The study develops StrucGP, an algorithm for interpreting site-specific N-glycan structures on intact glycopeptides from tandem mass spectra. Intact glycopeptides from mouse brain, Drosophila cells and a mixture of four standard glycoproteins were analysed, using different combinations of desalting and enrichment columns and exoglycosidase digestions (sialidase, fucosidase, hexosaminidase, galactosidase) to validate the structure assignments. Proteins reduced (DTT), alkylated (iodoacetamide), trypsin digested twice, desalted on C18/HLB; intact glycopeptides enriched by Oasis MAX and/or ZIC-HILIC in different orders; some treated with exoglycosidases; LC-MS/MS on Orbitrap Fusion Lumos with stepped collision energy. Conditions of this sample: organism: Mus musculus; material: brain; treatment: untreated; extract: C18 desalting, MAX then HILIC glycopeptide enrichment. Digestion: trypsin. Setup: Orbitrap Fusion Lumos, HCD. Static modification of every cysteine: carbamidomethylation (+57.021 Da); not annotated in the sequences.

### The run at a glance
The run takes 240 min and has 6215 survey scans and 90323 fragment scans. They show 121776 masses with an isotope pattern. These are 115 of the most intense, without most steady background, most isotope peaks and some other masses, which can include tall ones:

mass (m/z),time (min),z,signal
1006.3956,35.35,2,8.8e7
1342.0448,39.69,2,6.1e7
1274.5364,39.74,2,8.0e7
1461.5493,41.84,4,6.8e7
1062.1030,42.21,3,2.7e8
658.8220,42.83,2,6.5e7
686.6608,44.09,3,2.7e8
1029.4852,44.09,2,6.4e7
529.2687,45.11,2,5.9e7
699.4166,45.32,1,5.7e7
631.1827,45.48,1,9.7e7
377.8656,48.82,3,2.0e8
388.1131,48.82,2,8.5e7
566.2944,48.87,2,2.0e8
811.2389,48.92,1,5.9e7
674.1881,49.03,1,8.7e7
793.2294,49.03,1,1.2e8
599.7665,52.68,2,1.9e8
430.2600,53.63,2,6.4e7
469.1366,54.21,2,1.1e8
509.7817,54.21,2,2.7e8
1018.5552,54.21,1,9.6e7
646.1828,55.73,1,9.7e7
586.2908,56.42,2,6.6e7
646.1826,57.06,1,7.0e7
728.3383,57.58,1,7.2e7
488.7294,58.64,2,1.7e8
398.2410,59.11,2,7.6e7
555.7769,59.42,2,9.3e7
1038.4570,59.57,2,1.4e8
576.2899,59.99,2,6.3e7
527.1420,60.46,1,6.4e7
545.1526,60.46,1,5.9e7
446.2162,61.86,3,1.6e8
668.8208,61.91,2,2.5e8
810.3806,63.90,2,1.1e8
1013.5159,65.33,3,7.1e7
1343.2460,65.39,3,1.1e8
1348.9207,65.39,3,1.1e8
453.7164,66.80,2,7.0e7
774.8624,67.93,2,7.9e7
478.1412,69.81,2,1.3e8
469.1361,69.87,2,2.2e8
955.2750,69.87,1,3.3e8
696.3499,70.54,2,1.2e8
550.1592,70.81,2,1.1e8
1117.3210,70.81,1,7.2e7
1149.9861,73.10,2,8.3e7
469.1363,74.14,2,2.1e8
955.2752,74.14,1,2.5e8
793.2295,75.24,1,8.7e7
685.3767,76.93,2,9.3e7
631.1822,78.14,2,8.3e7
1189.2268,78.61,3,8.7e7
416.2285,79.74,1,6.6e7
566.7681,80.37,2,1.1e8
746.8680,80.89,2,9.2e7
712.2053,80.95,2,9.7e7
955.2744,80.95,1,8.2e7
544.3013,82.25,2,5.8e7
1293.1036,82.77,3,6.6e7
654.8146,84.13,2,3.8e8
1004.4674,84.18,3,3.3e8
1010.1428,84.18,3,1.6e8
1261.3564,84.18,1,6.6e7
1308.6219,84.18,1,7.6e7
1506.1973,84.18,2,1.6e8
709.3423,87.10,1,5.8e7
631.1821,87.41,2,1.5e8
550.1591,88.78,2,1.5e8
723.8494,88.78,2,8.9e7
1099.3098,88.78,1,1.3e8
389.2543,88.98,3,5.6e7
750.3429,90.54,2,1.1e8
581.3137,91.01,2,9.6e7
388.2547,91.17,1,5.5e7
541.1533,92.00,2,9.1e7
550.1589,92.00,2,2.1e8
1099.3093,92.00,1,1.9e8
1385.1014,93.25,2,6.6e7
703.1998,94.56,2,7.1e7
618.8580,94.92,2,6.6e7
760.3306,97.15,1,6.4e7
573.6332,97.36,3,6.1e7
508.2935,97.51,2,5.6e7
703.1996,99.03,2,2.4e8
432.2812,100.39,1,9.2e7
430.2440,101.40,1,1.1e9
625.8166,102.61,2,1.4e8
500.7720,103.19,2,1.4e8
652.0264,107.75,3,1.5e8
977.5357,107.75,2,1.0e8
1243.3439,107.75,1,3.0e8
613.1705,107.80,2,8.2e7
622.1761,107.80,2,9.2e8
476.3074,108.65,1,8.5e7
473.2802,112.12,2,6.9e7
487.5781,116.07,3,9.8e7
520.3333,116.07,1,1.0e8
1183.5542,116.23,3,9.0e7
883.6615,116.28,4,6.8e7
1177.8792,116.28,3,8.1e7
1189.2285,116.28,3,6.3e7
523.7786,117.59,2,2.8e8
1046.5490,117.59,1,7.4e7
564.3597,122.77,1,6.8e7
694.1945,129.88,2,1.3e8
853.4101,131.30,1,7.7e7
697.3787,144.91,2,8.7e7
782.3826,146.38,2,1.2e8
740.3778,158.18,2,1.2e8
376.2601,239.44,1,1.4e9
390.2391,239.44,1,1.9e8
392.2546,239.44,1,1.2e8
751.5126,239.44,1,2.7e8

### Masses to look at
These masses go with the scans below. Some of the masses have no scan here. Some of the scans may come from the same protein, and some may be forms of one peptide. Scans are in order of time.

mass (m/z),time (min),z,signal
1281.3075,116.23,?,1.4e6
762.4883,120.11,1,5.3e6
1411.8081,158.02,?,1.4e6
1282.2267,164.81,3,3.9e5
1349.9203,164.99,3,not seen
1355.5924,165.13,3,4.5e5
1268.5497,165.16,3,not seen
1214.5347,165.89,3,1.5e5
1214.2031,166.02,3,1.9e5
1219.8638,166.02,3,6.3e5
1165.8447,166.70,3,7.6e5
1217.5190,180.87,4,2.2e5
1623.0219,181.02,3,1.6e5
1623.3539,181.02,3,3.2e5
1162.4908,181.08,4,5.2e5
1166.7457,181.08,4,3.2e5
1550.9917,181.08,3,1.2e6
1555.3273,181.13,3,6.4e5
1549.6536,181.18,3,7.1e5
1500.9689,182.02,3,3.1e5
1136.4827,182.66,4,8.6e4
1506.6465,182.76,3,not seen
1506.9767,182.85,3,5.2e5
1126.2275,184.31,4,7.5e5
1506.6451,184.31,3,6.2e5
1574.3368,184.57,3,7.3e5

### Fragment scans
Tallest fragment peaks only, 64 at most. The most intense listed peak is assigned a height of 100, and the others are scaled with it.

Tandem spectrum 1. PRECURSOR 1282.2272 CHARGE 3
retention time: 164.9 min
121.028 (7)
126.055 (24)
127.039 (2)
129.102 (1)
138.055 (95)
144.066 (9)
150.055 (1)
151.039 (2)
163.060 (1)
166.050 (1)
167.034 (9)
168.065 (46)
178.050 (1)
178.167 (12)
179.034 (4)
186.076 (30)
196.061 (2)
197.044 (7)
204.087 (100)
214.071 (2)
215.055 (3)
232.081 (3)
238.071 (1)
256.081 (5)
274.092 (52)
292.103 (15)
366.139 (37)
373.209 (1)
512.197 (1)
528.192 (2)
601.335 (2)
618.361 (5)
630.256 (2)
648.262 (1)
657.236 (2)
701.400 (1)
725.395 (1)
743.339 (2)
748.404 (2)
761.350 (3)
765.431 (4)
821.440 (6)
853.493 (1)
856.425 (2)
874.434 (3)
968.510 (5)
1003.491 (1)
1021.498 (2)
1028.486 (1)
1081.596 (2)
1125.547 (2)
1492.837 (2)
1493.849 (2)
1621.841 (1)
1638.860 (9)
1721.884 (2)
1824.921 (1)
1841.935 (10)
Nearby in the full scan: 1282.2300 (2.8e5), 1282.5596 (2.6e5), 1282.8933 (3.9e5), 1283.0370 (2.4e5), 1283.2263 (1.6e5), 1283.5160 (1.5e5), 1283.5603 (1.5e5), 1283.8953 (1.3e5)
Peak assignments:
- 618.361: y5
- 765.431: y6 +F
- 648.262: b6
- 761.350: b7 +L
- 874.434: b8 +I
- 1021.498: b9 +F
- 129.102: y1-H2O
- 601.335: y5-NH3
- 748.404: y6-NH3
- 630.256: b6-H2O
- 743.339: b7-H2O
- 856.425: b8-H2O
- 1003.491: b9-H2O
- 138.055: HexNAc fragment
- 144.066: HexNAc fragment
- 168.065: HexNAc-2H2O
- 186.076: HexNAc-H2O
- 204.087: HexNAc
- 274.092: NeuAc-H2O
- 292.103: NeuAc
- 366.139: HexHexNAc
- 512.197: HexHexNAcFuc
- 528.192: Hex2HexNAc
- 657.236: HexHexNAcNeuAc
- 1638.860: Y0
- 1841.935: Y1
Best hit: MTQESALIFPFLNK with an N-glycan of about 2206 Da, composition not settled (0.90)
Source protein: Cell adhesion molecule 3 (Cadm3, Q99N28)

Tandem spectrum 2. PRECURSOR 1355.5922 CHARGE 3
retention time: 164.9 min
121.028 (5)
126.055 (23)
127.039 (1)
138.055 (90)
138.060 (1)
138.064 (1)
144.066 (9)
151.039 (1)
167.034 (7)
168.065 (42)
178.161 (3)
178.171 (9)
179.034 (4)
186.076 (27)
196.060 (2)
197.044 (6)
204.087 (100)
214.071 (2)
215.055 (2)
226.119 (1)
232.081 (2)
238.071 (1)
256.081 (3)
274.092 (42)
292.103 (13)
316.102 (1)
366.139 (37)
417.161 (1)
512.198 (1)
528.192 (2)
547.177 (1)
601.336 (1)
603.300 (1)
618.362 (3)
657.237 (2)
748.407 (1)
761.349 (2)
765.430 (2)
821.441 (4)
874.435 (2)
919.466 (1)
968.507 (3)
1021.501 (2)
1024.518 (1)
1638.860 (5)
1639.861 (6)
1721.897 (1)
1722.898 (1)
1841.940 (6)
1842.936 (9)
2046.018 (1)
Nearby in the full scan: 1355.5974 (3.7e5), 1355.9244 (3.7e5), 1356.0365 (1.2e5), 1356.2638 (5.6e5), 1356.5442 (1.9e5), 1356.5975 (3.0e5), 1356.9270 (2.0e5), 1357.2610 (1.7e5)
Peak assignments:
- 618.362: y5
- 765.430: y6 +F
- 761.349: b7
- 874.435: b8 +I
- 1021.501: b9 +F
- 601.336: y5-NH3
- 748.407: y6-NH3
- 138.055: HexNAc fragment
- 144.066: HexNAc fragment
- 168.065: HexNAc-2H2O
- 186.076: HexNAc-H2O
- 204.087: HexNAc
- 366.139: HexHexNAc
- 512.198: HexHexNAcFuc
- 528.192: Hex2HexNAc
- 1638.860: Y0
- 1841.940: Y1
- 1639.861: Y0 13C
- 1842.936: Y1 13C
Best hit: MTQESALIFPFLNK plus an N-glycan near 2426 Da; its composition is open (0.90)
Source protein: Cell adhesion molecule 3 (Cadm3, Q99N28)

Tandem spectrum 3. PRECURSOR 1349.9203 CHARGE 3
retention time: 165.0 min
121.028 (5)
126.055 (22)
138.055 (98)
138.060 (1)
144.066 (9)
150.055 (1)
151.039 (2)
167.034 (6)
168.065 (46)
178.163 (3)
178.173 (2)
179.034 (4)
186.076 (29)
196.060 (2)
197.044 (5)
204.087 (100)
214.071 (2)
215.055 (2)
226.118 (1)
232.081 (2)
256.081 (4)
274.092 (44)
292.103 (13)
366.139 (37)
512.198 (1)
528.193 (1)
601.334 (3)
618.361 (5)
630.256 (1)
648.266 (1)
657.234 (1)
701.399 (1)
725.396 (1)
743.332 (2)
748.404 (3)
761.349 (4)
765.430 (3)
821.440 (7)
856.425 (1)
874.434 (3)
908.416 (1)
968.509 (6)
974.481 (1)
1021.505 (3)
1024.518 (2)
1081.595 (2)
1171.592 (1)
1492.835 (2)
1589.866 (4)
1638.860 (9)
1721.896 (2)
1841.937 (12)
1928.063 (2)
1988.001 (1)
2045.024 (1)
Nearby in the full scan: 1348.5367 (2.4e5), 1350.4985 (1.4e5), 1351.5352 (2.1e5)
Peak assignments:
- 618.361: y5
- 765.430: y6 +F
- 648.266: b6
- 761.349: b7 +L
- 874.434: b8 +I
- 1021.505: b9 +F
- 601.334: y5-NH3
- 748.404: y6-NH3
- 630.256: b6-H2O
- 743.332: b7-H2O
- 856.425: b8-H2O
- 138.055: HexNAc fragment
- 144.066: HexNAc fragment
- 168.065: HexNAc-2H2O
- 186.076: HexNAc-H2O
- 204.087: HexNAc
- 274.092: NeuAc-H2O
- 292.103: NeuAc
- 366.139: HexHexNAc
- 512.198: HexHexNAcFuc
- 528.193: Hex2HexNAc
- 657.234: HexHexNAcNeuAc
- 1638.860: Y0
- 1841.937: Y1
- 1988.001: Y1+Fuc
- 2045.024: Y2
Best hit: MTQESALIFPFLNK carrying about 2409 Da of N-glycan of unsettled composition (0.90)
Source protein: Cell adhesion molecule 3 (Cadm3, Q99N28)

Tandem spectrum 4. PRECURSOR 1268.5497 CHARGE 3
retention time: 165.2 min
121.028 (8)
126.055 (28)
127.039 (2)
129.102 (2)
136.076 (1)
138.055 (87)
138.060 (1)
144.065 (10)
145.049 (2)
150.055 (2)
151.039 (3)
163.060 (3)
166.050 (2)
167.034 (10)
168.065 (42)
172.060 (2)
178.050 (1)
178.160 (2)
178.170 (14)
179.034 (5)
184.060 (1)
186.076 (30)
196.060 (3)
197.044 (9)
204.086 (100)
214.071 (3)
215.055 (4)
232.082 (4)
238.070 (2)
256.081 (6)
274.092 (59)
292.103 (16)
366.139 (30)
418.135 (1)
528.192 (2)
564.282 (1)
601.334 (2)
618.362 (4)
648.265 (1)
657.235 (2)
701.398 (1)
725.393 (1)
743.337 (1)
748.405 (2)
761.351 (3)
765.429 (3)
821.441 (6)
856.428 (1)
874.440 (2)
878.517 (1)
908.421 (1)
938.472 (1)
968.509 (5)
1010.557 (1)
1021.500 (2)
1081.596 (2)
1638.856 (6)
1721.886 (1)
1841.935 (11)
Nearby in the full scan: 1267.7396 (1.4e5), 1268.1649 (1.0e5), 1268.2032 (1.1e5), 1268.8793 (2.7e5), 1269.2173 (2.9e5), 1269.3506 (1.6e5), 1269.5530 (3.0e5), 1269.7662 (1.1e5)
Peak assignments:
- 618.362: y5
- 765.429: y6 +F
- 878.517: y7 +I
- 648.265: b6
- 761.351: b7 +L
- 874.440: b8 +I
- 1021.500: b9 +F
- 129.102: y1-H2O
- 601.334: y5-NH3
- 748.405: y6-NH3
- 743.337: b7-H2O
- 856.428: b8-H2O
- 138.055: HexNAc fragment
- 144.065: HexNAc fragment
- 168.065: HexNAc-2H2O
- 186.076: HexNAc-H2O
- 204.086: HexNAc
- 274.092: NeuAc-H2O
- 292.103: NeuAc
- 366.139: HexHexNAc
- 528.192: Hex2HexNAc
- 657.235: HexHexNAcNeuAc
- 1638.856: Y0
- 1841.935: Y1
Best hit: MTQESALIFPFLNK with an N-glycan of about 2165 Da, composition not settled (0.90)
Source protein: Cell adhesion molecule 3 (Cadm3, Q99N28)

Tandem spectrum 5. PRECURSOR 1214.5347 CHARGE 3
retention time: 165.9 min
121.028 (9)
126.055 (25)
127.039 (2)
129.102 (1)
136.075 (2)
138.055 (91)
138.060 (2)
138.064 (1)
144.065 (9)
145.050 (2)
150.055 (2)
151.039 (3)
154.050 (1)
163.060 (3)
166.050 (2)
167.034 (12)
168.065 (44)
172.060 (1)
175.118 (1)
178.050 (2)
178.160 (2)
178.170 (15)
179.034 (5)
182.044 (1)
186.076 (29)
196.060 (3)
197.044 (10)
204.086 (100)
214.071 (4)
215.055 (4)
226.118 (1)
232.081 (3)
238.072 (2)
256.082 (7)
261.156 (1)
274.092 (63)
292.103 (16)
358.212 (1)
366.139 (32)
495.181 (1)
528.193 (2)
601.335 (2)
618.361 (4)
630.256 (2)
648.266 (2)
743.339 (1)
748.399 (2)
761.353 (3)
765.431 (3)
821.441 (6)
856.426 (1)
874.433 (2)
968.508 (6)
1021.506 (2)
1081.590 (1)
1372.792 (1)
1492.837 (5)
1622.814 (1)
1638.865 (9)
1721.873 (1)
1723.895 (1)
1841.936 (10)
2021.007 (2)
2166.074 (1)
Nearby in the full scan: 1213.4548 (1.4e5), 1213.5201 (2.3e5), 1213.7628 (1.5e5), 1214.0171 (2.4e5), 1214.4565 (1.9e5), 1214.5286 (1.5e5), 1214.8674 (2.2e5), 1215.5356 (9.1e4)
Peak assignments:
- 261.156: y2 +NK
- 618.361: y5 +PFL
- 765.431: y6 +F
- 648.266: b6
- 761.353: b7 +L
- 874.433: b8 +I
- 1021.506: b9 +F
- 129.102: y1-H2O
- 601.335: y5-NH3
- 748.399: y6-NH3
- 630.256: b6-H2O
- 743.339: b7-H2O
- 856.426: b8-H2O
- 138.055: HexNAc fragment
- 144.065: HexNAc fragment
- 168.065: HexNAc-2H2O
- 186.076: HexNAc-H2O
- 204.086: HexNAc
- 274.092: NeuAc-H2O
- 292.103: NeuAc
- 366.139: HexHexNAc
- 528.193: Hex2HexNAc
- 1638.865: Y0
- 1841.936: Y1
- 358.212: internal IFP
Best hit: MTQESALIFPFLNK with an N-glycan of about 2003 Da, composition not settled (0.90)
Source protein: Cell adhesion molecule 3 (Cadm3, Q99N28)

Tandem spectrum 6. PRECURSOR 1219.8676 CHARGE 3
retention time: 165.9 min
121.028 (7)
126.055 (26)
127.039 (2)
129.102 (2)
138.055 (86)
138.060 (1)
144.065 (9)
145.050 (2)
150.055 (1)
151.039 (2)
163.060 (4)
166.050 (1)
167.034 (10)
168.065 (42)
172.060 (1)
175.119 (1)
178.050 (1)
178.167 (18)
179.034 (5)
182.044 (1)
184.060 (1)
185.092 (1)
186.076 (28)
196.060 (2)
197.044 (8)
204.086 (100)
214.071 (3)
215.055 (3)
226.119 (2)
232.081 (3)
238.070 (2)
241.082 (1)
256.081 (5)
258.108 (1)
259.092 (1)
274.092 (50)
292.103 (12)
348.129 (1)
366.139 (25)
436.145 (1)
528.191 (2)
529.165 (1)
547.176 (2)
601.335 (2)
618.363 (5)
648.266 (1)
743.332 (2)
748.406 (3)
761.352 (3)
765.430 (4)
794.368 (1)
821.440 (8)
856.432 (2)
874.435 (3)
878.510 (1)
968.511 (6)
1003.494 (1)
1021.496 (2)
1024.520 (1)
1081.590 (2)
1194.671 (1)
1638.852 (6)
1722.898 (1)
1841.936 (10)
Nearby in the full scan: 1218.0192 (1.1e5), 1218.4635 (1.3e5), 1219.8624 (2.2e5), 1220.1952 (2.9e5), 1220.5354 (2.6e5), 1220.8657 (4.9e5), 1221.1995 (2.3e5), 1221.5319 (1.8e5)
Peak assignments:
- 618.363: y5
- 765.430: y6 +F
- 878.510: y7 +I
- 648.266: b6
- 761.352: b7 +L
- 874.435: b8 +I
- 1021.496: b9 +F
- 129.102: y1-H2O
- 601.335: y5-NH3
- 748.406: y6-NH3
- 743.332: b7-H2O
- 856.432: b8-H2O
- 1003.494: b9-H2O
- 138.055: HexNAc fragment
- 144.065: HexNAc fragment
- 168.065: HexNAc-2H2O
- 186.076: HexNAc-H2O
- 204.086: HexNAc
- 274.092: NeuAc-H2O
- 292.103: NeuAc
- 366.139: HexHexNAc
- 528.191: Hex2HexNAc
- 1638.852: Y0
- 1841.936: Y1
- 258.108: internal QE
Best hit: MTQESALIFPFLNK with an N-glycan of about 2019 Da, composition not settled (0.90)
Source protein: Cell adhesion molecule 3 (Cadm3, Q99N28)

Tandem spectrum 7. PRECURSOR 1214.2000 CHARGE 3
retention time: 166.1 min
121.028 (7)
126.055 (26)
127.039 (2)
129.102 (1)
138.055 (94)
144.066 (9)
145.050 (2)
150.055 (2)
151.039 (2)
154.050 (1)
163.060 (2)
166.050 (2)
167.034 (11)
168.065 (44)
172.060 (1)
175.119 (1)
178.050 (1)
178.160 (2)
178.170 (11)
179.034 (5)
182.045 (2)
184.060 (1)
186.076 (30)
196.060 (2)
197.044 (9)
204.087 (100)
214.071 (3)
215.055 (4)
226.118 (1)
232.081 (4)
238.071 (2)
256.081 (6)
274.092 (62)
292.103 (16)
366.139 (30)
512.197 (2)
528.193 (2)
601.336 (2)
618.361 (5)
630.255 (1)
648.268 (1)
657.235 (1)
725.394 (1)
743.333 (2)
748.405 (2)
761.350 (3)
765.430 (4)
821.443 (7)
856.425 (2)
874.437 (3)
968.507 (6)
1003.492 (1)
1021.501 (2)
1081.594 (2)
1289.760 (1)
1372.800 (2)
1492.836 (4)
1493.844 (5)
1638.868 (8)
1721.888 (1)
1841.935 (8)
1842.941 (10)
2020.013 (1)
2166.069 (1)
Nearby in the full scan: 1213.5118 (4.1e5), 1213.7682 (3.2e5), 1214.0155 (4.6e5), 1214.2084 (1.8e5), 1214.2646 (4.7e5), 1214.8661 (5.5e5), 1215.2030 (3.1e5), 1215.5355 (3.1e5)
Peak assignments:
- 618.361: y5
- 765.430: y6 +F
- 648.268: b6
- 761.350: b7 +L
- 874.437: b8 +I
- 1021.501: b9 +F
- 129.102: y1-H2O
- 601.336: y5-NH3
- 748.405: y6-NH3
- 630.255: b6-H2O
- 743.333: b7-H2O
- 856.425: b8-H2O
- 1003.492: b9-H2O
- 138.055: HexNAc fragment
- 144.066: HexNAc fragment
- 168.065: HexNAc-2H2O
- 186.076: HexNAc-H2O
- 204.087: HexNAc
- 274.092: NeuAc-H2O
- 292.103: NeuAc
- 366.139: HexHexNAc
- 528.193: Hex2HexNAc
- 657.235: HexHexNAcNeuAc
- 1638.868: Y0
- 1841.935: Y1
- 1842.941: Y1 13C
Best hit: MTQESALIFPFLNK plus an N-glycan near 2002 Da; its composition is open (0.90)
Source protein: Cell adhesion molecule 3 (Cadm3, Q99N28)

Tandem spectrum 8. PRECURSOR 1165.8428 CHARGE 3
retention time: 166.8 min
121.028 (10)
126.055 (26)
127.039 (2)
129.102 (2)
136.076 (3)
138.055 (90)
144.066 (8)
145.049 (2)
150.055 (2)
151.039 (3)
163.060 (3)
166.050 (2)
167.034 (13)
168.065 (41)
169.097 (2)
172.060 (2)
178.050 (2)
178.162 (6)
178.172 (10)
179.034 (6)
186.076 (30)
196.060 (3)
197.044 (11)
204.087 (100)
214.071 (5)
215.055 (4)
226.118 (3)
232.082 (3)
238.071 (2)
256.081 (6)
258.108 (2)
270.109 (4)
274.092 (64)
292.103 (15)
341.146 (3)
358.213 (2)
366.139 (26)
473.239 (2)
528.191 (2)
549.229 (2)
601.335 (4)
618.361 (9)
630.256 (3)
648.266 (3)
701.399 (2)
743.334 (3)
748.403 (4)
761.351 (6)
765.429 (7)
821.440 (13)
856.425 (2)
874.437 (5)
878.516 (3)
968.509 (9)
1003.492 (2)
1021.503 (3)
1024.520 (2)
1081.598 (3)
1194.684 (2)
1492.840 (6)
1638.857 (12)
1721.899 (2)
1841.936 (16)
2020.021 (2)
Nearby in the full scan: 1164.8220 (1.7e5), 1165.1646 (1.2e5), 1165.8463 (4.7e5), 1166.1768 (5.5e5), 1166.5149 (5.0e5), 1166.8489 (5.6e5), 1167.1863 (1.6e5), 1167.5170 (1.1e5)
Peak assignments:
- 618.361: y5
- 765.429: y6 +F
- 878.516: y7 +I
- 648.266: b6
- 761.351: b7 +L
- 874.437: b8 +I
- 1021.503: b9 +F
- 129.102: y1-H2O
- 601.335: y5-NH3
- 748.403: y6-NH3
- 630.256: b6-H2O
- 743.334: b7-H2O
- 856.425: b8-H2O
- 1003.492: b9-H2O
- 138.055: HexNAc fragment
- 144.066: HexNAc fragment
- 168.065: HexNAc-2H2O
- 186.076: HexNAc-H2O
- 204.087: HexNAc
- 274.092: NeuAc-H2O
- 292.103: NeuAc
- 366.139: HexHexNAc
- 528.191: Hex2HexNAc
- 1638.857: Y0
- 1841.936: Y1
- 258.108: internal QE
- 358.213: internal IFP
Best hit: MTQESALIFPFLNK carrying about 1857 Da of N-glycan of unsettled composition (0.90)
Source protein: Cell adhesion molecule 3 (Cadm3, Q99N28)

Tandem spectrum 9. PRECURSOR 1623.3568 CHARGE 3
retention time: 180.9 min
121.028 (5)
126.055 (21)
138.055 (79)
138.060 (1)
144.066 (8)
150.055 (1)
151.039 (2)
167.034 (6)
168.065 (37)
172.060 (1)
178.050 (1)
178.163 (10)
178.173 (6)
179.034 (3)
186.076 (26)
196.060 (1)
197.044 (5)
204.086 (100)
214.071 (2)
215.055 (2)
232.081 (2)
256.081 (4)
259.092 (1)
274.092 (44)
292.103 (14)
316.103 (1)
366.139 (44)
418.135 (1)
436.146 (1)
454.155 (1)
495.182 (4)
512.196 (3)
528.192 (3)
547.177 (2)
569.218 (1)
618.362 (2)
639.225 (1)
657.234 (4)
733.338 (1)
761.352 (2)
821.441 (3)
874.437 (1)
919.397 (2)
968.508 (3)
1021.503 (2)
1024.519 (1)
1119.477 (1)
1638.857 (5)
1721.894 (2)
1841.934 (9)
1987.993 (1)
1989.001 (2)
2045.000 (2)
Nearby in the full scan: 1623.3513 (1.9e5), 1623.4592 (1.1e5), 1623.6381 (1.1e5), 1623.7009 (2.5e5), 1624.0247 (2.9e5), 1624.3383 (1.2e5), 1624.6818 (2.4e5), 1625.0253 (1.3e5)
Peak assignments:
- 618.362: y5
- 761.352: b7
- 874.437: b8 +I
- 1021.503: b9 +F
- 138.055: HexNAc fragment
- 144.066: HexNAc fragment
- 168.065: HexNAc-2H2O
- 186.076: HexNAc-H2O
- 204.086: HexNAc
- 274.092: NeuAc-H2O
- 292.103: NeuAc
- 366.139: HexHexNAc
- 512.196: HexHexNAcFuc
- 528.192: Hex2HexNAc
- 657.234: HexHexNAcNeuAc
- 1638.857: Y0
- 1841.934: Y1
- 1987.993: Y1+Fuc
- 2045.000: Y2
- 1989.001: Y1+Fuc 13C
Best hit: MTQESALIFPFLNK with an N-glycan of about 3227 Da, composition not settled, taking the precursor as the M+2 isotope peak (0.90)
Source protein: Cell adhesion molecule 3 (Cadm3, Q99N28)

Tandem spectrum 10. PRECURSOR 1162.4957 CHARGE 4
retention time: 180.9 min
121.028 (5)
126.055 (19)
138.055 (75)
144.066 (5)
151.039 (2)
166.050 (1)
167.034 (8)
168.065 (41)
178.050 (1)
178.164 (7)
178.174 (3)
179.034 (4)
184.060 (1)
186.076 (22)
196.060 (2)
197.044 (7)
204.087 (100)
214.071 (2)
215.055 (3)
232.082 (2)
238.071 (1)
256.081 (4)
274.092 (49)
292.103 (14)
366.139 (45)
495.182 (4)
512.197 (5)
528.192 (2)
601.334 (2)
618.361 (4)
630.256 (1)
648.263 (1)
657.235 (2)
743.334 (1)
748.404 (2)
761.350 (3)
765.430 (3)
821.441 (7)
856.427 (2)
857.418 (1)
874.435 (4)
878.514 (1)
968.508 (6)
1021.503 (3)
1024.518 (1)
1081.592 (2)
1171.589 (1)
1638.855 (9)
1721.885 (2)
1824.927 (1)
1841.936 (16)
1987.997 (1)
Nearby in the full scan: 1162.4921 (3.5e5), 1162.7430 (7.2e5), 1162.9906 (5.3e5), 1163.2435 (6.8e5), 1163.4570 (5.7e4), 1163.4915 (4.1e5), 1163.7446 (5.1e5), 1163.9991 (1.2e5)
Peak assignments:
- 618.361: y5
- 765.430: y6 +F
- 878.514: y7 +I
- 648.263: b6
- 761.350: b7 +L
- 874.435: b8 +I
- 1021.503: b9 +F
- 601.334: y5-NH3
- 748.404: y6-NH3
- 630.256: b6-H2O
- 743.334: b7-H2O
- 856.427: b8-H2O
- 138.055: HexNAc fragment
- 144.066: HexNAc fragment
- 168.065: HexNAc-2H2O
- 186.076: HexNAc-H2O
- 204.087: HexNAc
- 274.092: NeuAc-H2O
- 292.103: NeuAc
- 366.139: HexHexNAc
- 512.197: HexHexNAcFuc
- 528.192: Hex2HexNAc
- 657.235: HexHexNAcNeuAc
- 1638.855: Y0
- 1841.936: Y1
- 1987.997: Y1+Fuc
Best hit: MTQESALIFPFLNK carrying about 3008 Da of N-glycan of unsettled composition (0.90)
Source protein: Cell adhesion molecule 3 (Cadm3, Q99N28)

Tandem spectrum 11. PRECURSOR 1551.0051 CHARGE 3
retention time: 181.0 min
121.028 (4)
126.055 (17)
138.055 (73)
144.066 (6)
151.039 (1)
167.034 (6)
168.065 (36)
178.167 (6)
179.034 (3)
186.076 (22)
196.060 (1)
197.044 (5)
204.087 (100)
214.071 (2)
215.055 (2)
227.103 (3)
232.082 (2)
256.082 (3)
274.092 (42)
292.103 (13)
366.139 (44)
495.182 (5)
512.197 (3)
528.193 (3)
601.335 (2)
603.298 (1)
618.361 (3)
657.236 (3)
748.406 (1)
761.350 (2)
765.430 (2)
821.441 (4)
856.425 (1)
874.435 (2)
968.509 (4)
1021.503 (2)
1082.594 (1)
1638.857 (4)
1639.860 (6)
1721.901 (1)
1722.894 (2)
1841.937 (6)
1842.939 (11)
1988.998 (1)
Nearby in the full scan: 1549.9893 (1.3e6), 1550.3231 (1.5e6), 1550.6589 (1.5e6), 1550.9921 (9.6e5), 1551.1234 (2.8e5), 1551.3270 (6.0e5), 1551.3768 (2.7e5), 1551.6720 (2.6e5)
Peak assignments:
- 618.361: y5
- 765.430: y6 +F
- 761.350: b7
- 874.435: b8 +I
- 1021.503: b9 +F
- 601.335: y5-NH3
- 748.406: y6-NH3
- 856.425: b8-H2O
- 138.055: HexNAc fragment
- 144.066: HexNAc fragment
- 168.065: HexNAc-2H2O
- 186.076: HexNAc-H2O
- 204.087: HexNAc
- 366.139: HexHexNAc
- 512.197: HexHexNAcFuc
- 528.193: Hex2HexNAc
- 1638.857: Y0
- 1841.937: Y1
- 1639.860: Y0 13C
- 1842.939: Y1 13C
Best hit: MTQESALIFPFLNK plus an N-glycan near 3010 Da; its composition is open, taking the precursor as the M+2 isotope peak (0.90)
Source protein: Cell adhesion molecule 3 (Cadm3, Q99N28)

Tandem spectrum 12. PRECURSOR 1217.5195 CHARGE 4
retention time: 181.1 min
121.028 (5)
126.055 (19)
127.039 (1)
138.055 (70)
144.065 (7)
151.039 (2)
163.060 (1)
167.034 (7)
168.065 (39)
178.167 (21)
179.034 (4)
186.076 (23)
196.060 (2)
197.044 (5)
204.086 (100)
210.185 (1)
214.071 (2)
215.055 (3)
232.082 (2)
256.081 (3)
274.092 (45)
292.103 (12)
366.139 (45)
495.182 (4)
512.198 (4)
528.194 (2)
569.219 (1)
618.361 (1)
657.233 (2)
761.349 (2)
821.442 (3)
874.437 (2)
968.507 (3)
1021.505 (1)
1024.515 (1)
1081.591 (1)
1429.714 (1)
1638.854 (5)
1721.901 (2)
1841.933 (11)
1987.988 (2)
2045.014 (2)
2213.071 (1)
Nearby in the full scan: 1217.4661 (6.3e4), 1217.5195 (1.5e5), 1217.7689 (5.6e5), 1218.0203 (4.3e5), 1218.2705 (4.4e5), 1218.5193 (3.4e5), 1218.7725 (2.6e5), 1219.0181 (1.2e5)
Peak assignments:
- 618.361: y5
- 761.349: b7
- 874.437: b8 +I
- 1021.505: b9 +F
- 138.055: HexNAc fragment
- 144.065: HexNAc fragment
- 168.065: HexNAc-2H2O
- 186.076: HexNAc-H2O
- 204.086: HexNAc
- 274.092: NeuAc-H2O
- 292.103: NeuAc
- 366.139: HexHexNAc
- 512.198: HexHexNAcFuc
- 528.194: Hex2HexNAc
- 657.233: HexHexNAcNeuAc
- 1638.854: Y0
- 1841.933: Y1
- 1987.988: Y1+Fuc
- 2045.014: Y2
Best hit: MTQESALIFPFLNK, glycosylated (about 3227 Da of glycan, composition uncertain), taking the precursor as the M+1 isotope peak (0.90)
Source protein: Cell adhesion molecule 3 (Cadm3, Q99N28)

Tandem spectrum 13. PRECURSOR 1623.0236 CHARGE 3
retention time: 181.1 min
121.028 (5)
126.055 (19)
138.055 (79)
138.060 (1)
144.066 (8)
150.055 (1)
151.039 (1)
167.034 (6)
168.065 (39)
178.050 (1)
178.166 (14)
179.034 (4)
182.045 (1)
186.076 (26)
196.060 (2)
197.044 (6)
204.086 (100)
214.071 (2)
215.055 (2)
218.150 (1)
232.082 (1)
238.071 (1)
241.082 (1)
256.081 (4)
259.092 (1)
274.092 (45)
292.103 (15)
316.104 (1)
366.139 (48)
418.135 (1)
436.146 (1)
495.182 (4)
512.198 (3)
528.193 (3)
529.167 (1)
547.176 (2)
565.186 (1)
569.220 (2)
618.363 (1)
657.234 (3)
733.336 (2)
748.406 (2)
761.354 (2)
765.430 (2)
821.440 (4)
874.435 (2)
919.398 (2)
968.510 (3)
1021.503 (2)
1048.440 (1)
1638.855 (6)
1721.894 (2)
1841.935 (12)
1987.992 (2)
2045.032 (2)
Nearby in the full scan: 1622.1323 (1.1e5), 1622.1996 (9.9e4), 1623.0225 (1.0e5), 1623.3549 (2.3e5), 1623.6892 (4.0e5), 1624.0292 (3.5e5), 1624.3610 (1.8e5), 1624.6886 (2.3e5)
Peak assignments:
- 618.363: y5
- 765.430: y6 +F
- 761.354: b7
- 874.435: b8 +I
- 1021.503: b9 +F
- 748.406: y6-NH3
- 138.055: HexNAc fragment
- 144.066: HexNAc fragment
- 168.065: HexNAc-2H2O
- 186.076: HexNAc-H2O
- 204.086: HexNAc
- 274.092: NeuAc-H2O
- 292.103: NeuAc
- 366.139: HexHexNAc
- 512.198: HexHexNAcFuc
- 528.193: Hex2HexNAc
- 657.234: HexHexNAcNeuAc
- 1638.855: Y0
- 1841.935: Y1
- 1987.992: Y1+Fuc
- 2045.032: Y2
Best hit: MTQESALIFPFLNK, glycosylated (about 3227 Da of glycan, composition uncertain), taking the precursor as the M+1 isotope peak (0.90)
Source protein: Cell adhesion molecule 3 (Cadm3, Q99N28)

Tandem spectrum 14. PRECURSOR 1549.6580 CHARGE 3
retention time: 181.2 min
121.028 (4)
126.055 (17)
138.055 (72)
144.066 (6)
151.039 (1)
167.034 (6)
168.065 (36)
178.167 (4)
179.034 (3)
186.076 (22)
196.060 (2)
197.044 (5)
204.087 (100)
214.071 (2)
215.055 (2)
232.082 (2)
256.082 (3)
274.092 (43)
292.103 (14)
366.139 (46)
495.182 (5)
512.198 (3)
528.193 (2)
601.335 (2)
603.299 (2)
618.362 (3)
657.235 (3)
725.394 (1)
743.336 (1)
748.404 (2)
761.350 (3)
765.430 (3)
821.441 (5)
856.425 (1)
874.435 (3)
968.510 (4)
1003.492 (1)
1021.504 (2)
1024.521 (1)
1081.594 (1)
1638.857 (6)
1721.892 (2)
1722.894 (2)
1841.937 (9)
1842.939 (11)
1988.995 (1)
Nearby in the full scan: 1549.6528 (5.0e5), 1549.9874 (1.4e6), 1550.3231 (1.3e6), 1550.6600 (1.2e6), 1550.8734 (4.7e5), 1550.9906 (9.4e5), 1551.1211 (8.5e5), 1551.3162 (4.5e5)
Peak assignments:
- 618.362: y5
- 765.430: y6 +F
- 761.350: b7
- 874.435: b8 +I
- 1021.504: b9 +F
- 601.335: y5-NH3
- 748.404: y6-NH3
- 743.336: b7-H2O
- 856.425: b8-H2O
- 1003.492: b9-H2O
- 138.055: HexNAc fragment
- 144.066: HexNAc fragment
- 168.065: HexNAc-2H2O
- 186.076: HexNAc-H2O
- 204.087: HexNAc
- 274.092: NeuAc-H2O
- 292.103: NeuAc
- 366.139: HexHexNAc
- 512.198: HexHexNAcFuc
- 528.193: Hex2HexNAc
- 657.235: HexHexNAcNeuAc
- 1638.857: Y0
- 1841.937: Y1
- 1842.939: Y1 13C
Best hit: MTQESALIFPFLNK, glycosylated (about 3008 Da of glycan, composition uncertain) (0.90)
Source protein: Cell adhesion molecule 3 (Cadm3, Q99N28)

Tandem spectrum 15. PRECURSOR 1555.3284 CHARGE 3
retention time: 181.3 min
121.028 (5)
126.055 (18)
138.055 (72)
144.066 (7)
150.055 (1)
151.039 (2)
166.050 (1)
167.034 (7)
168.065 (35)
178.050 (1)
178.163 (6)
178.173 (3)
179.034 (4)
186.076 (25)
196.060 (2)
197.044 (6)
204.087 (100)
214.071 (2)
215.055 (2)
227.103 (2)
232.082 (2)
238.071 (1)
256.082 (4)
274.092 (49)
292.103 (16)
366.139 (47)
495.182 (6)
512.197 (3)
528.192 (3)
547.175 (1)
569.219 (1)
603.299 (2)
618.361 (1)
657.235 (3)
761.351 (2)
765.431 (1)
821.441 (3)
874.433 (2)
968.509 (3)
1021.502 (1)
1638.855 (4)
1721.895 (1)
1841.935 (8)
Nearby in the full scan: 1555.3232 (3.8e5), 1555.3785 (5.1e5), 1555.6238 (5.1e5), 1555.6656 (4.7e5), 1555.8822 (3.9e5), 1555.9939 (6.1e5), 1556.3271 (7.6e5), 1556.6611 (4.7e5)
Peak assignments:
- 618.361: y5
- 765.431: y6 +F
- 761.351: b7
- 874.433: b8 +I
- 1021.502: b9 +F
- 138.055: HexNAc fragment
- 144.066: HexNAc fragment
- 168.065: HexNAc-2H2O
- 186.076: HexNAc-H2O
- 204.087: HexNAc
- 274.092: NeuAc-H2O
- 292.103: NeuAc
- 366.139: HexHexNAc
- 512.197: HexHexNAcFuc
- 528.192: Hex2HexNAc
- 657.235: HexHexNAcNeuAc
- 1638.855: Y0
- 1841.935: Y1
Best hit: MTQESALIFPFLNK plus an N-glycan near 3024 Da; its composition is open, taking the precursor as the M+1 isotope peak (0.90)
Source protein: Cell adhesion molecule 3 (Cadm3, Q99N28)

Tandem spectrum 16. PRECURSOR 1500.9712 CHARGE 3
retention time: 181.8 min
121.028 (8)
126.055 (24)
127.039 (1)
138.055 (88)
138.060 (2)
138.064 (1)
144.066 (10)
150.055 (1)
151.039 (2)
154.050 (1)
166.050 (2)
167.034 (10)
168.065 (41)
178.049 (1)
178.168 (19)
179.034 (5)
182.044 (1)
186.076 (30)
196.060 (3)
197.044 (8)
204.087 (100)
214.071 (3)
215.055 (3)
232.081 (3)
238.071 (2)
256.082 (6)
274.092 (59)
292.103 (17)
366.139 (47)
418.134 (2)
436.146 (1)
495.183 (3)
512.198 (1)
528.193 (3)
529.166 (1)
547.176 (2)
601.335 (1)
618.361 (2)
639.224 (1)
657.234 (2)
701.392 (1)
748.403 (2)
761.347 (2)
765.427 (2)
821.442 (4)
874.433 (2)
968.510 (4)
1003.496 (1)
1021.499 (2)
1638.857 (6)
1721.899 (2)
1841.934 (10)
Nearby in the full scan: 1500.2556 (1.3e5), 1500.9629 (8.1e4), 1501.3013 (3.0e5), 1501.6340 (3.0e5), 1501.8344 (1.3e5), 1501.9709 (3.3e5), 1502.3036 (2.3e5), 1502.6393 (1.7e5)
Peak assignments:
- 618.361: y5
- 765.427: y6 +F
- 761.347: b7
- 874.433: b8 +I
- 1021.499: b9 +F
- 601.335: y5-NH3
- 748.403: y6-NH3
- 1003.496: b9-H2O
- 138.055: HexNAc fragment
- 144.066: HexNAc fragment
- 168.065: HexNAc-2H2O
- 186.076: HexNAc-H2O
- 204.087: HexNAc
- 274.092: NeuAc-H2O
- 292.103: NeuAc
- 366.139: HexHexNAc
- 512.198: HexHexNAcFuc
- 528.193: Hex2HexNAc
- 657.234: HexHexNAcNeuAc
- 1638.857: Y0
- 1841.934: Y1
Best hit: MTQESALIFPFLNK with an N-glycan of about 2862 Da, composition not settled (0.90)
Source protein: Cell adhesion molecule 3 (Cadm3, Q99N28)

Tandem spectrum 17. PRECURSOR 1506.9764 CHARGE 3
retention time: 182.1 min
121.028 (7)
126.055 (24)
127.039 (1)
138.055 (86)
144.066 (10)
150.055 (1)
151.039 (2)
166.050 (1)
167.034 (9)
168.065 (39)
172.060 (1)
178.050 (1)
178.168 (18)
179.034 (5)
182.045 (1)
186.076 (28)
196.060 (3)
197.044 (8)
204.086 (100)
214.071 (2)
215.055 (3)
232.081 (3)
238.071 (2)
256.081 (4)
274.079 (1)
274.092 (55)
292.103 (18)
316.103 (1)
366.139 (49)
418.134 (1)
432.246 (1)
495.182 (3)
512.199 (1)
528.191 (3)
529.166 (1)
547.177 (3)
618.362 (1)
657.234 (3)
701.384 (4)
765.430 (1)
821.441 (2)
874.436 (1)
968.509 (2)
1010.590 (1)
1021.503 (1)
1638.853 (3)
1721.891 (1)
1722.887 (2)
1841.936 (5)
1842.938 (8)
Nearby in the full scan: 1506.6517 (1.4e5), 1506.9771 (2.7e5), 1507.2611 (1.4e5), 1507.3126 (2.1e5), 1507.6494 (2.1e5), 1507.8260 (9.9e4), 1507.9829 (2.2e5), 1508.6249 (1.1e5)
Peak assignments: no assignments
Best hit: unidentified

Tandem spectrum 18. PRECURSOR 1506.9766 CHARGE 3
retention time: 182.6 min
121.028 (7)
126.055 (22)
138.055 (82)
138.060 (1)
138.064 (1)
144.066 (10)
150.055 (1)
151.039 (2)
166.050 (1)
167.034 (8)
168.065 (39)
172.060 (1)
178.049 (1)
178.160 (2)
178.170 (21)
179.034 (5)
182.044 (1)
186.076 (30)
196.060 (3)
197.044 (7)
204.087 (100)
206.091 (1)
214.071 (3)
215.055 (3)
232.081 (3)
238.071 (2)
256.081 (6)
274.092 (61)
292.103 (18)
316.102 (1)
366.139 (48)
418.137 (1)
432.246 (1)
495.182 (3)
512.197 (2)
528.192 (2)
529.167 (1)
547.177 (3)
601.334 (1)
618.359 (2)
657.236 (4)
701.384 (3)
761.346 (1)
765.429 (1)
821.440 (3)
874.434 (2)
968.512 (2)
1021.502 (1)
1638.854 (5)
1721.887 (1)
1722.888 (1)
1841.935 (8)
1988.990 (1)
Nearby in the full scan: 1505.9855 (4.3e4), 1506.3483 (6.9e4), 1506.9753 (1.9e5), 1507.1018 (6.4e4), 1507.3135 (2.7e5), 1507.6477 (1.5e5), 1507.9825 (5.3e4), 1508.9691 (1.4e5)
Peak assignments:
- 618.359: y5
- 765.429: y6 +F
- 761.346: b7
- 874.434: b8 +I
- 1021.502: b9 +F
- 601.334: y5-NH3
- 138.055: HexNAc fragment
- 144.066: HexNAc fragment
- 168.065: HexNAc-2H2O
- 186.076: HexNAc-H2O
- 204.087: HexNAc
- 366.139: HexHexNAc
- 528.192: Hex2HexNAc
- 1638.854: Y0
- 1841.935: Y1
Best hit: MTQESALIFPFLNK plus an N-glycan near 2880 Da; its composition is open (0.90)
Source protein: Cell adhesion molecule 3 (Cadm3, Q99N28)

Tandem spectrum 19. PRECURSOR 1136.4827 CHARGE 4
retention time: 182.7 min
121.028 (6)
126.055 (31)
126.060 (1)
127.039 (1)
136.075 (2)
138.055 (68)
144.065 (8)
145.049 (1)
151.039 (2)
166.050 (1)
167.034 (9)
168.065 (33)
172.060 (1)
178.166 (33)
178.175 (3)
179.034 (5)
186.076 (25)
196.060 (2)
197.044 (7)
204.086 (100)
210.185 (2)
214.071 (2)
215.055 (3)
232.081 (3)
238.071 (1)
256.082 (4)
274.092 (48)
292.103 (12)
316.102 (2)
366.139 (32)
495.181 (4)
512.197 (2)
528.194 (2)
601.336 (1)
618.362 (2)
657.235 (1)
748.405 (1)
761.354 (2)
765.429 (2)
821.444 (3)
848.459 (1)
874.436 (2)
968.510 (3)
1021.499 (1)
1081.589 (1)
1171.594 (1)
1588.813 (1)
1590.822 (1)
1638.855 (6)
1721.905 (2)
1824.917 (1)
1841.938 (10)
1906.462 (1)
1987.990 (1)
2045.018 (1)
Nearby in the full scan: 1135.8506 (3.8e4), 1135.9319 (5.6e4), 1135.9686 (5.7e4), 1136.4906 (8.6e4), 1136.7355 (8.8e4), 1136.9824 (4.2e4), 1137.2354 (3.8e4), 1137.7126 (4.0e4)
Peak assignments:
- 618.362: y5
- 765.429: y6 +F
- 761.354: b7
- 874.436: b8 +I
- 1021.499: b9 +F
- 601.336: y5-NH3
- 748.405: y6-NH3
- 138.055: HexNAc fragment
- 144.065: HexNAc fragment
- 168.065: HexNAc-2H2O
- 186.076: HexNAc-H2O
- 204.086: HexNAc
- 274.092: NeuAc-H2O
- 292.103: NeuAc
- 366.139: HexHexNAc
- 512.197: HexHexNAcFuc
- 528.194: Hex2HexNAc
- 657.235: HexHexNAcNeuAc
- 1638.855: Y0
- 1841.938: Y1
- 1987.990: Y1+Fuc
- 2045.018: Y2
Best hit: MTQESALIFPFLNK carrying about 2903 Da of N-glycan of unsettled composition, taking the precursor as the M+1 isotope peak (0.90)
Source protein: Cell adhesion molecule 3 (Cadm3, Q99N28)

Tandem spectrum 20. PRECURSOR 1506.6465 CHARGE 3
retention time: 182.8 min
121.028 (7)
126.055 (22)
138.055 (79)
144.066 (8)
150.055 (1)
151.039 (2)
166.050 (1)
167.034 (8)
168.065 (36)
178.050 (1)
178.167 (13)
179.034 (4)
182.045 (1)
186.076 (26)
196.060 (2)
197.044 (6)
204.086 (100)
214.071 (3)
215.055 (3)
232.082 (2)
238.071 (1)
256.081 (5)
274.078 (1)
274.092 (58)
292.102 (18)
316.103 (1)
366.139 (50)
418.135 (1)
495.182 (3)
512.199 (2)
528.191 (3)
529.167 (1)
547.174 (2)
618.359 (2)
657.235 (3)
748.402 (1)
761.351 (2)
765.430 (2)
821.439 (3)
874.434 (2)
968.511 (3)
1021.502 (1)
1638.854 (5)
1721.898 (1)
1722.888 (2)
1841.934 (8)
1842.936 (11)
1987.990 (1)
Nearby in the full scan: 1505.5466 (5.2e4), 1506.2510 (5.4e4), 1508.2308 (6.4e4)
Peak assignments:
- 618.359: y5
- 765.430: y6 +F
- 761.351: b7
- 874.434: b8 +I
- 1021.502: b9 +F
- 748.402: y6-NH3
- 138.055: HexNAc fragment
- 144.066: HexNAc fragment
- 168.065: HexNAc-2H2O
- 186.076: HexNAc-H2O
- 204.086: HexNAc
- 274.092: NeuAc-H2O
- 292.102: NeuAc
- 366.139: HexHexNAc
- 512.199: HexHexNAcFuc
- 528.191: Hex2HexNAc
- 657.235: HexHexNAcNeuAc
- 1638.854: Y0
- 1841.934: Y1
- 1987.990: Y1+Fuc
- 1842.936: Y1 13C
Best hit: MTQESALIFPFLNK, glycosylated (about 2879 Da of glycan, composition uncertain) (0.90)
Source protein: Cell adhesion molecule 3 (Cadm3, Q99N28)

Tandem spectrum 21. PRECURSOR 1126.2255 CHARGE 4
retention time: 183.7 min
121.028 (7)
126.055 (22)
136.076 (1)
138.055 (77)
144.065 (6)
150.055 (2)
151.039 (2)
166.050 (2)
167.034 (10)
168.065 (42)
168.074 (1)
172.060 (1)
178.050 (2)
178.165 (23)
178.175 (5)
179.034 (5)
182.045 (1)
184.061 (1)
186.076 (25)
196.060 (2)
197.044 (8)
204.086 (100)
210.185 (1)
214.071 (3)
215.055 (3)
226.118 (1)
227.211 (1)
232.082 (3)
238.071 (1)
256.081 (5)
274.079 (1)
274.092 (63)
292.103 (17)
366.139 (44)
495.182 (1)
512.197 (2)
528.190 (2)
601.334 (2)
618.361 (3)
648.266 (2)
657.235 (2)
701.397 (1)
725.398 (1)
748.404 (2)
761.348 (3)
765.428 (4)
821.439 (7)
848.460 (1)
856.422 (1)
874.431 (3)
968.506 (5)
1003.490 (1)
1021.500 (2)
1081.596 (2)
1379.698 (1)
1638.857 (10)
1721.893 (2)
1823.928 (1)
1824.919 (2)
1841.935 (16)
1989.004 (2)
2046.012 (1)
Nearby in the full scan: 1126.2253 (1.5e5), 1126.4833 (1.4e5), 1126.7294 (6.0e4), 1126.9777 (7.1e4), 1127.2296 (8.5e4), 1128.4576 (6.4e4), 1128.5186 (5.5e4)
Peak assignments:
- 618.361: y5
- 765.428: y6 +F
- 648.266: b6
- 761.348: b7 +L
- 874.431: b8 +I
- 1021.500: b9 +F
- 601.334: y5-NH3
- 748.404: y6-NH3
- 856.422: b8-H2O
- 1003.490: b9-H2O
- 138.055: HexNAc fragment
- 144.065: HexNAc fragment
- 168.065: HexNAc-2H2O
- 186.076: HexNAc-H2O
- 204.086: HexNAc
- 274.092: NeuAc-H2O
- 292.103: NeuAc
- 366.139: HexHexNAc
- 512.197: HexHexNAcFuc
- 528.190: Hex2HexNAc
- 657.235: HexHexNAcNeuAc
- 1638.857: Y0
- 1841.935: Y1
Best hit: MTQESALIFPFLNK, glycosylated (about 2862 Da of glycan, composition uncertain), taking the precursor as the M+1 isotope peak (0.90)
Source protein: Cell adhesion molecule 3 (Cadm3, Q99N28)

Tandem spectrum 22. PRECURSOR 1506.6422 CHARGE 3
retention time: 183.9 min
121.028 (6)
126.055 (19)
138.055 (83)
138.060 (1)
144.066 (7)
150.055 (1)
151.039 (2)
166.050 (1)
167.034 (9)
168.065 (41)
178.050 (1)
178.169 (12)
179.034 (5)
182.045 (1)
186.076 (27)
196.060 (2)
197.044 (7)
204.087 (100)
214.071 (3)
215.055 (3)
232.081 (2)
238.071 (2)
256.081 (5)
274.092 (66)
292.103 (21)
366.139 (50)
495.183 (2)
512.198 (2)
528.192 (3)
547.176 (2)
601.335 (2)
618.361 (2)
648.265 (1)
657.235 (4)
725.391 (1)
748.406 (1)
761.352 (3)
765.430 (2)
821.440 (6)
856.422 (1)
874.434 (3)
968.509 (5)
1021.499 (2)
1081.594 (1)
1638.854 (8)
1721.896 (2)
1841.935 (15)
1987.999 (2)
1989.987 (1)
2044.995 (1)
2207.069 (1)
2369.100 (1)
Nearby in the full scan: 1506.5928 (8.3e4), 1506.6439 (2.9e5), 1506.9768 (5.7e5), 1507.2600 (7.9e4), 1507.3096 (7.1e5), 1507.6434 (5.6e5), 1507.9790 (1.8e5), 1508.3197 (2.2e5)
Peak assignments:
- 618.361: y5
- 765.430: y6 +F
- 648.265: b6
- 761.352: b7 +L
- 874.434: b8 +I
- 1021.499: b9 +F
- 601.335: y5-NH3
- 748.406: y6-NH3
- 856.422: b8-H2O
- 138.055: HexNAc fragment
- 144.066: HexNAc fragment
- 168.065: HexNAc-2H2O
- 186.076: HexNAc-H2O
- 204.087: HexNAc
- 274.092: NeuAc-H2O
- 292.103: NeuAc
- 366.139: HexHexNAc
- 512.198: HexHexNAcFuc
- 528.192: Hex2HexNAc
- 657.235: HexHexNAcNeuAc
- 1638.854: Y0
- 1841.935: Y1
- 1987.999: Y1+Fuc
- 2207.069: Y3
- 2369.100: Y4
Best hit: MTQESALIFPFLNK plus an N-glycan near 2879 Da; its composition is open (0.90)
Source protein: Cell adhesion molecule 3 (Cadm3, Q99N28)

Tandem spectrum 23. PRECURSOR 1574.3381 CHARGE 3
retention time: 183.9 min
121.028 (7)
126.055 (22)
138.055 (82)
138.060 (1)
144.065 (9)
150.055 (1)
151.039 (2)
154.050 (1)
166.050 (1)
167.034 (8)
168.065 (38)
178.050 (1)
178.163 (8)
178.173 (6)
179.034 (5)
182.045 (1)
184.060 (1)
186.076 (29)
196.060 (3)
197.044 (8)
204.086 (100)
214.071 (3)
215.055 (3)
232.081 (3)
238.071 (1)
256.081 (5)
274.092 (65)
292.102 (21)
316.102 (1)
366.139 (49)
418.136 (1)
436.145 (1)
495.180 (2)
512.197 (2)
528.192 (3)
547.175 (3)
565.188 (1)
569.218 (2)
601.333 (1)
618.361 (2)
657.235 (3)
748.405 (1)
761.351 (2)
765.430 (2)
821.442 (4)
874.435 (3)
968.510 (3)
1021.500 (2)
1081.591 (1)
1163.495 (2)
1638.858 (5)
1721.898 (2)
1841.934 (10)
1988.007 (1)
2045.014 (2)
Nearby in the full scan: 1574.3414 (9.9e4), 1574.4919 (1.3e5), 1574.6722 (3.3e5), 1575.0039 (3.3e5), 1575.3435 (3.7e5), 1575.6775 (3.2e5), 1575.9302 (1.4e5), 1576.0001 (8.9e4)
Peak assignments:
- 618.361: y5
- 765.430: y6 +F
- 761.351: b7
- 874.435: b8 +I
- 1021.500: b9 +F
- 601.333: y5-NH3
- 748.405: y6-NH3
- 138.055: HexNAc fragment
- 144.065: HexNAc fragment
- 168.065: HexNAc-2H2O
- 186.076: HexNAc-H2O
- 204.086: HexNAc
- 274.092: NeuAc-H2O
- 292.102: NeuAc
- 366.139: HexHexNAc
- 512.197: HexHexNAcFuc
- 528.192: Hex2HexNAc
- 657.235: HexHexNAcNeuAc
- 1638.858: Y0
- 1841.934: Y1
- 1988.007: Y1+Fuc
- 2045.014: Y2
Best hit: MTQESALIFPFLNK plus an N-glycan near 3082 Da; its composition is open (0.90)
Source protein: Cell adhesion molecule 3 (Cadm3, Q99N28)

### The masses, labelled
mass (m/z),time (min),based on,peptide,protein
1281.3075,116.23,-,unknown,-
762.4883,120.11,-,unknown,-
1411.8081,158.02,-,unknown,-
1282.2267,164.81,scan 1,"MTQESALIFPFLNK with an N-glycan of about 2206 Da, composition not settled",Cadm3
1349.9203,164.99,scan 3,MTQESALIFPFLNK carrying about 2409 Da of N-glycan of unsettled composition,Cadm3
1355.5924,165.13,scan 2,"MTQESALIFPFLNK with an N-glycan of about 2426 Da, composition not settled",Cadm3
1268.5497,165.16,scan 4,"MTQESALIFPFLNK, glycosylated (about 2165 Da of glycan, composition uncertain)",Cadm3
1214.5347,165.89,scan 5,MTQESALIFPFLNK carrying about 2003 Da of N-glycan of unsettled composition,Cadm3
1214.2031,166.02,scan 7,"MTQESALIFPFLNK, glycosylated (about 2002 Da of glycan, composition uncertain)",Cadm3
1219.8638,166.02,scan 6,"MTQESALIFPFLNK, glycosylated (about 2019 Da of glycan, composition uncertain)",Cadm3
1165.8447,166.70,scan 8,MTQESALIFPFLNK plus an N-glycan near 1857 Da; its composition is open,Cadm3
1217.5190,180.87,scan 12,"MTQESALIFPFLNK, glycosylated (about 3227 Da of glycan, composition uncertain), taking the precursor as the M+1 isotope peak",Cadm3
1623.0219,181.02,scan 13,"MTQESALIFPFLNK plus an N-glycan near 3227 Da; its composition is open, taking the precursor as the M+1 isotope peak",Cadm3
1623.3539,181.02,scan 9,"MTQESALIFPFLNK carrying about 3227 Da of N-glycan of unsettled composition, taking the precursor as the M+2 isotope peak",Cadm3
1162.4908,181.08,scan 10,"MTQESALIFPFLNK, glycosylated (about 3008 Da of glycan, composition uncertain)",Cadm3
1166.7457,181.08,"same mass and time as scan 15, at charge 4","MTQESALIFPFLNK plus an N-glycan near 3024 Da; its composition is open, taking the precursor as the M+1 isotope peak",Cadm3
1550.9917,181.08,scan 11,"MTQESALIFPFLNK with an N-glycan of about 3010 Da, composition not settled, taking the precursor as the M+2 isotope peak",Cadm3
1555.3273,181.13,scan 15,"MTQESALIFPFLNK carrying about 3024 Da of N-glycan of unsettled composition, taking the precursor as the M+1 isotope peak",Cadm3
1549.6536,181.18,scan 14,"MTQESALIFPFLNK, glycosylated (about 3008 Da of glycan, composition uncertain)",Cadm3
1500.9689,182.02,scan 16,MTQESALIFPFLNK carrying about 2862 Da of N-glycan of unsettled composition,Cadm3
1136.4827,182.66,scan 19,"MTQESALIFPFLNK with an N-glycan of about 2903 Da, composition not settled, taking the precursor as the M+1 isotope peak",Cadm3
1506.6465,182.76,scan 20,"MTQESALIFPFLNK, glycosylated (about 2879 Da of glycan, composition uncertain)",Cadm3
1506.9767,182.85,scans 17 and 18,"MTQESALIFPFLNK, glycosylated (about 2880 Da of glycan, composition uncertain)",Cadm3
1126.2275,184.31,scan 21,"MTQESALIFPFLNK plus an N-glycan near 2862 Da; its composition is open, taking the precursor as the M+1 isotope peak",Cadm3
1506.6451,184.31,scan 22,"MTQESALIFPFLNK with an N-glycan of about 2879 Da, composition not settled",Cadm3
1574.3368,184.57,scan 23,"MTQESALIFPFLNK with an N-glycan of about 3082 Da, composition not settled",Cadm3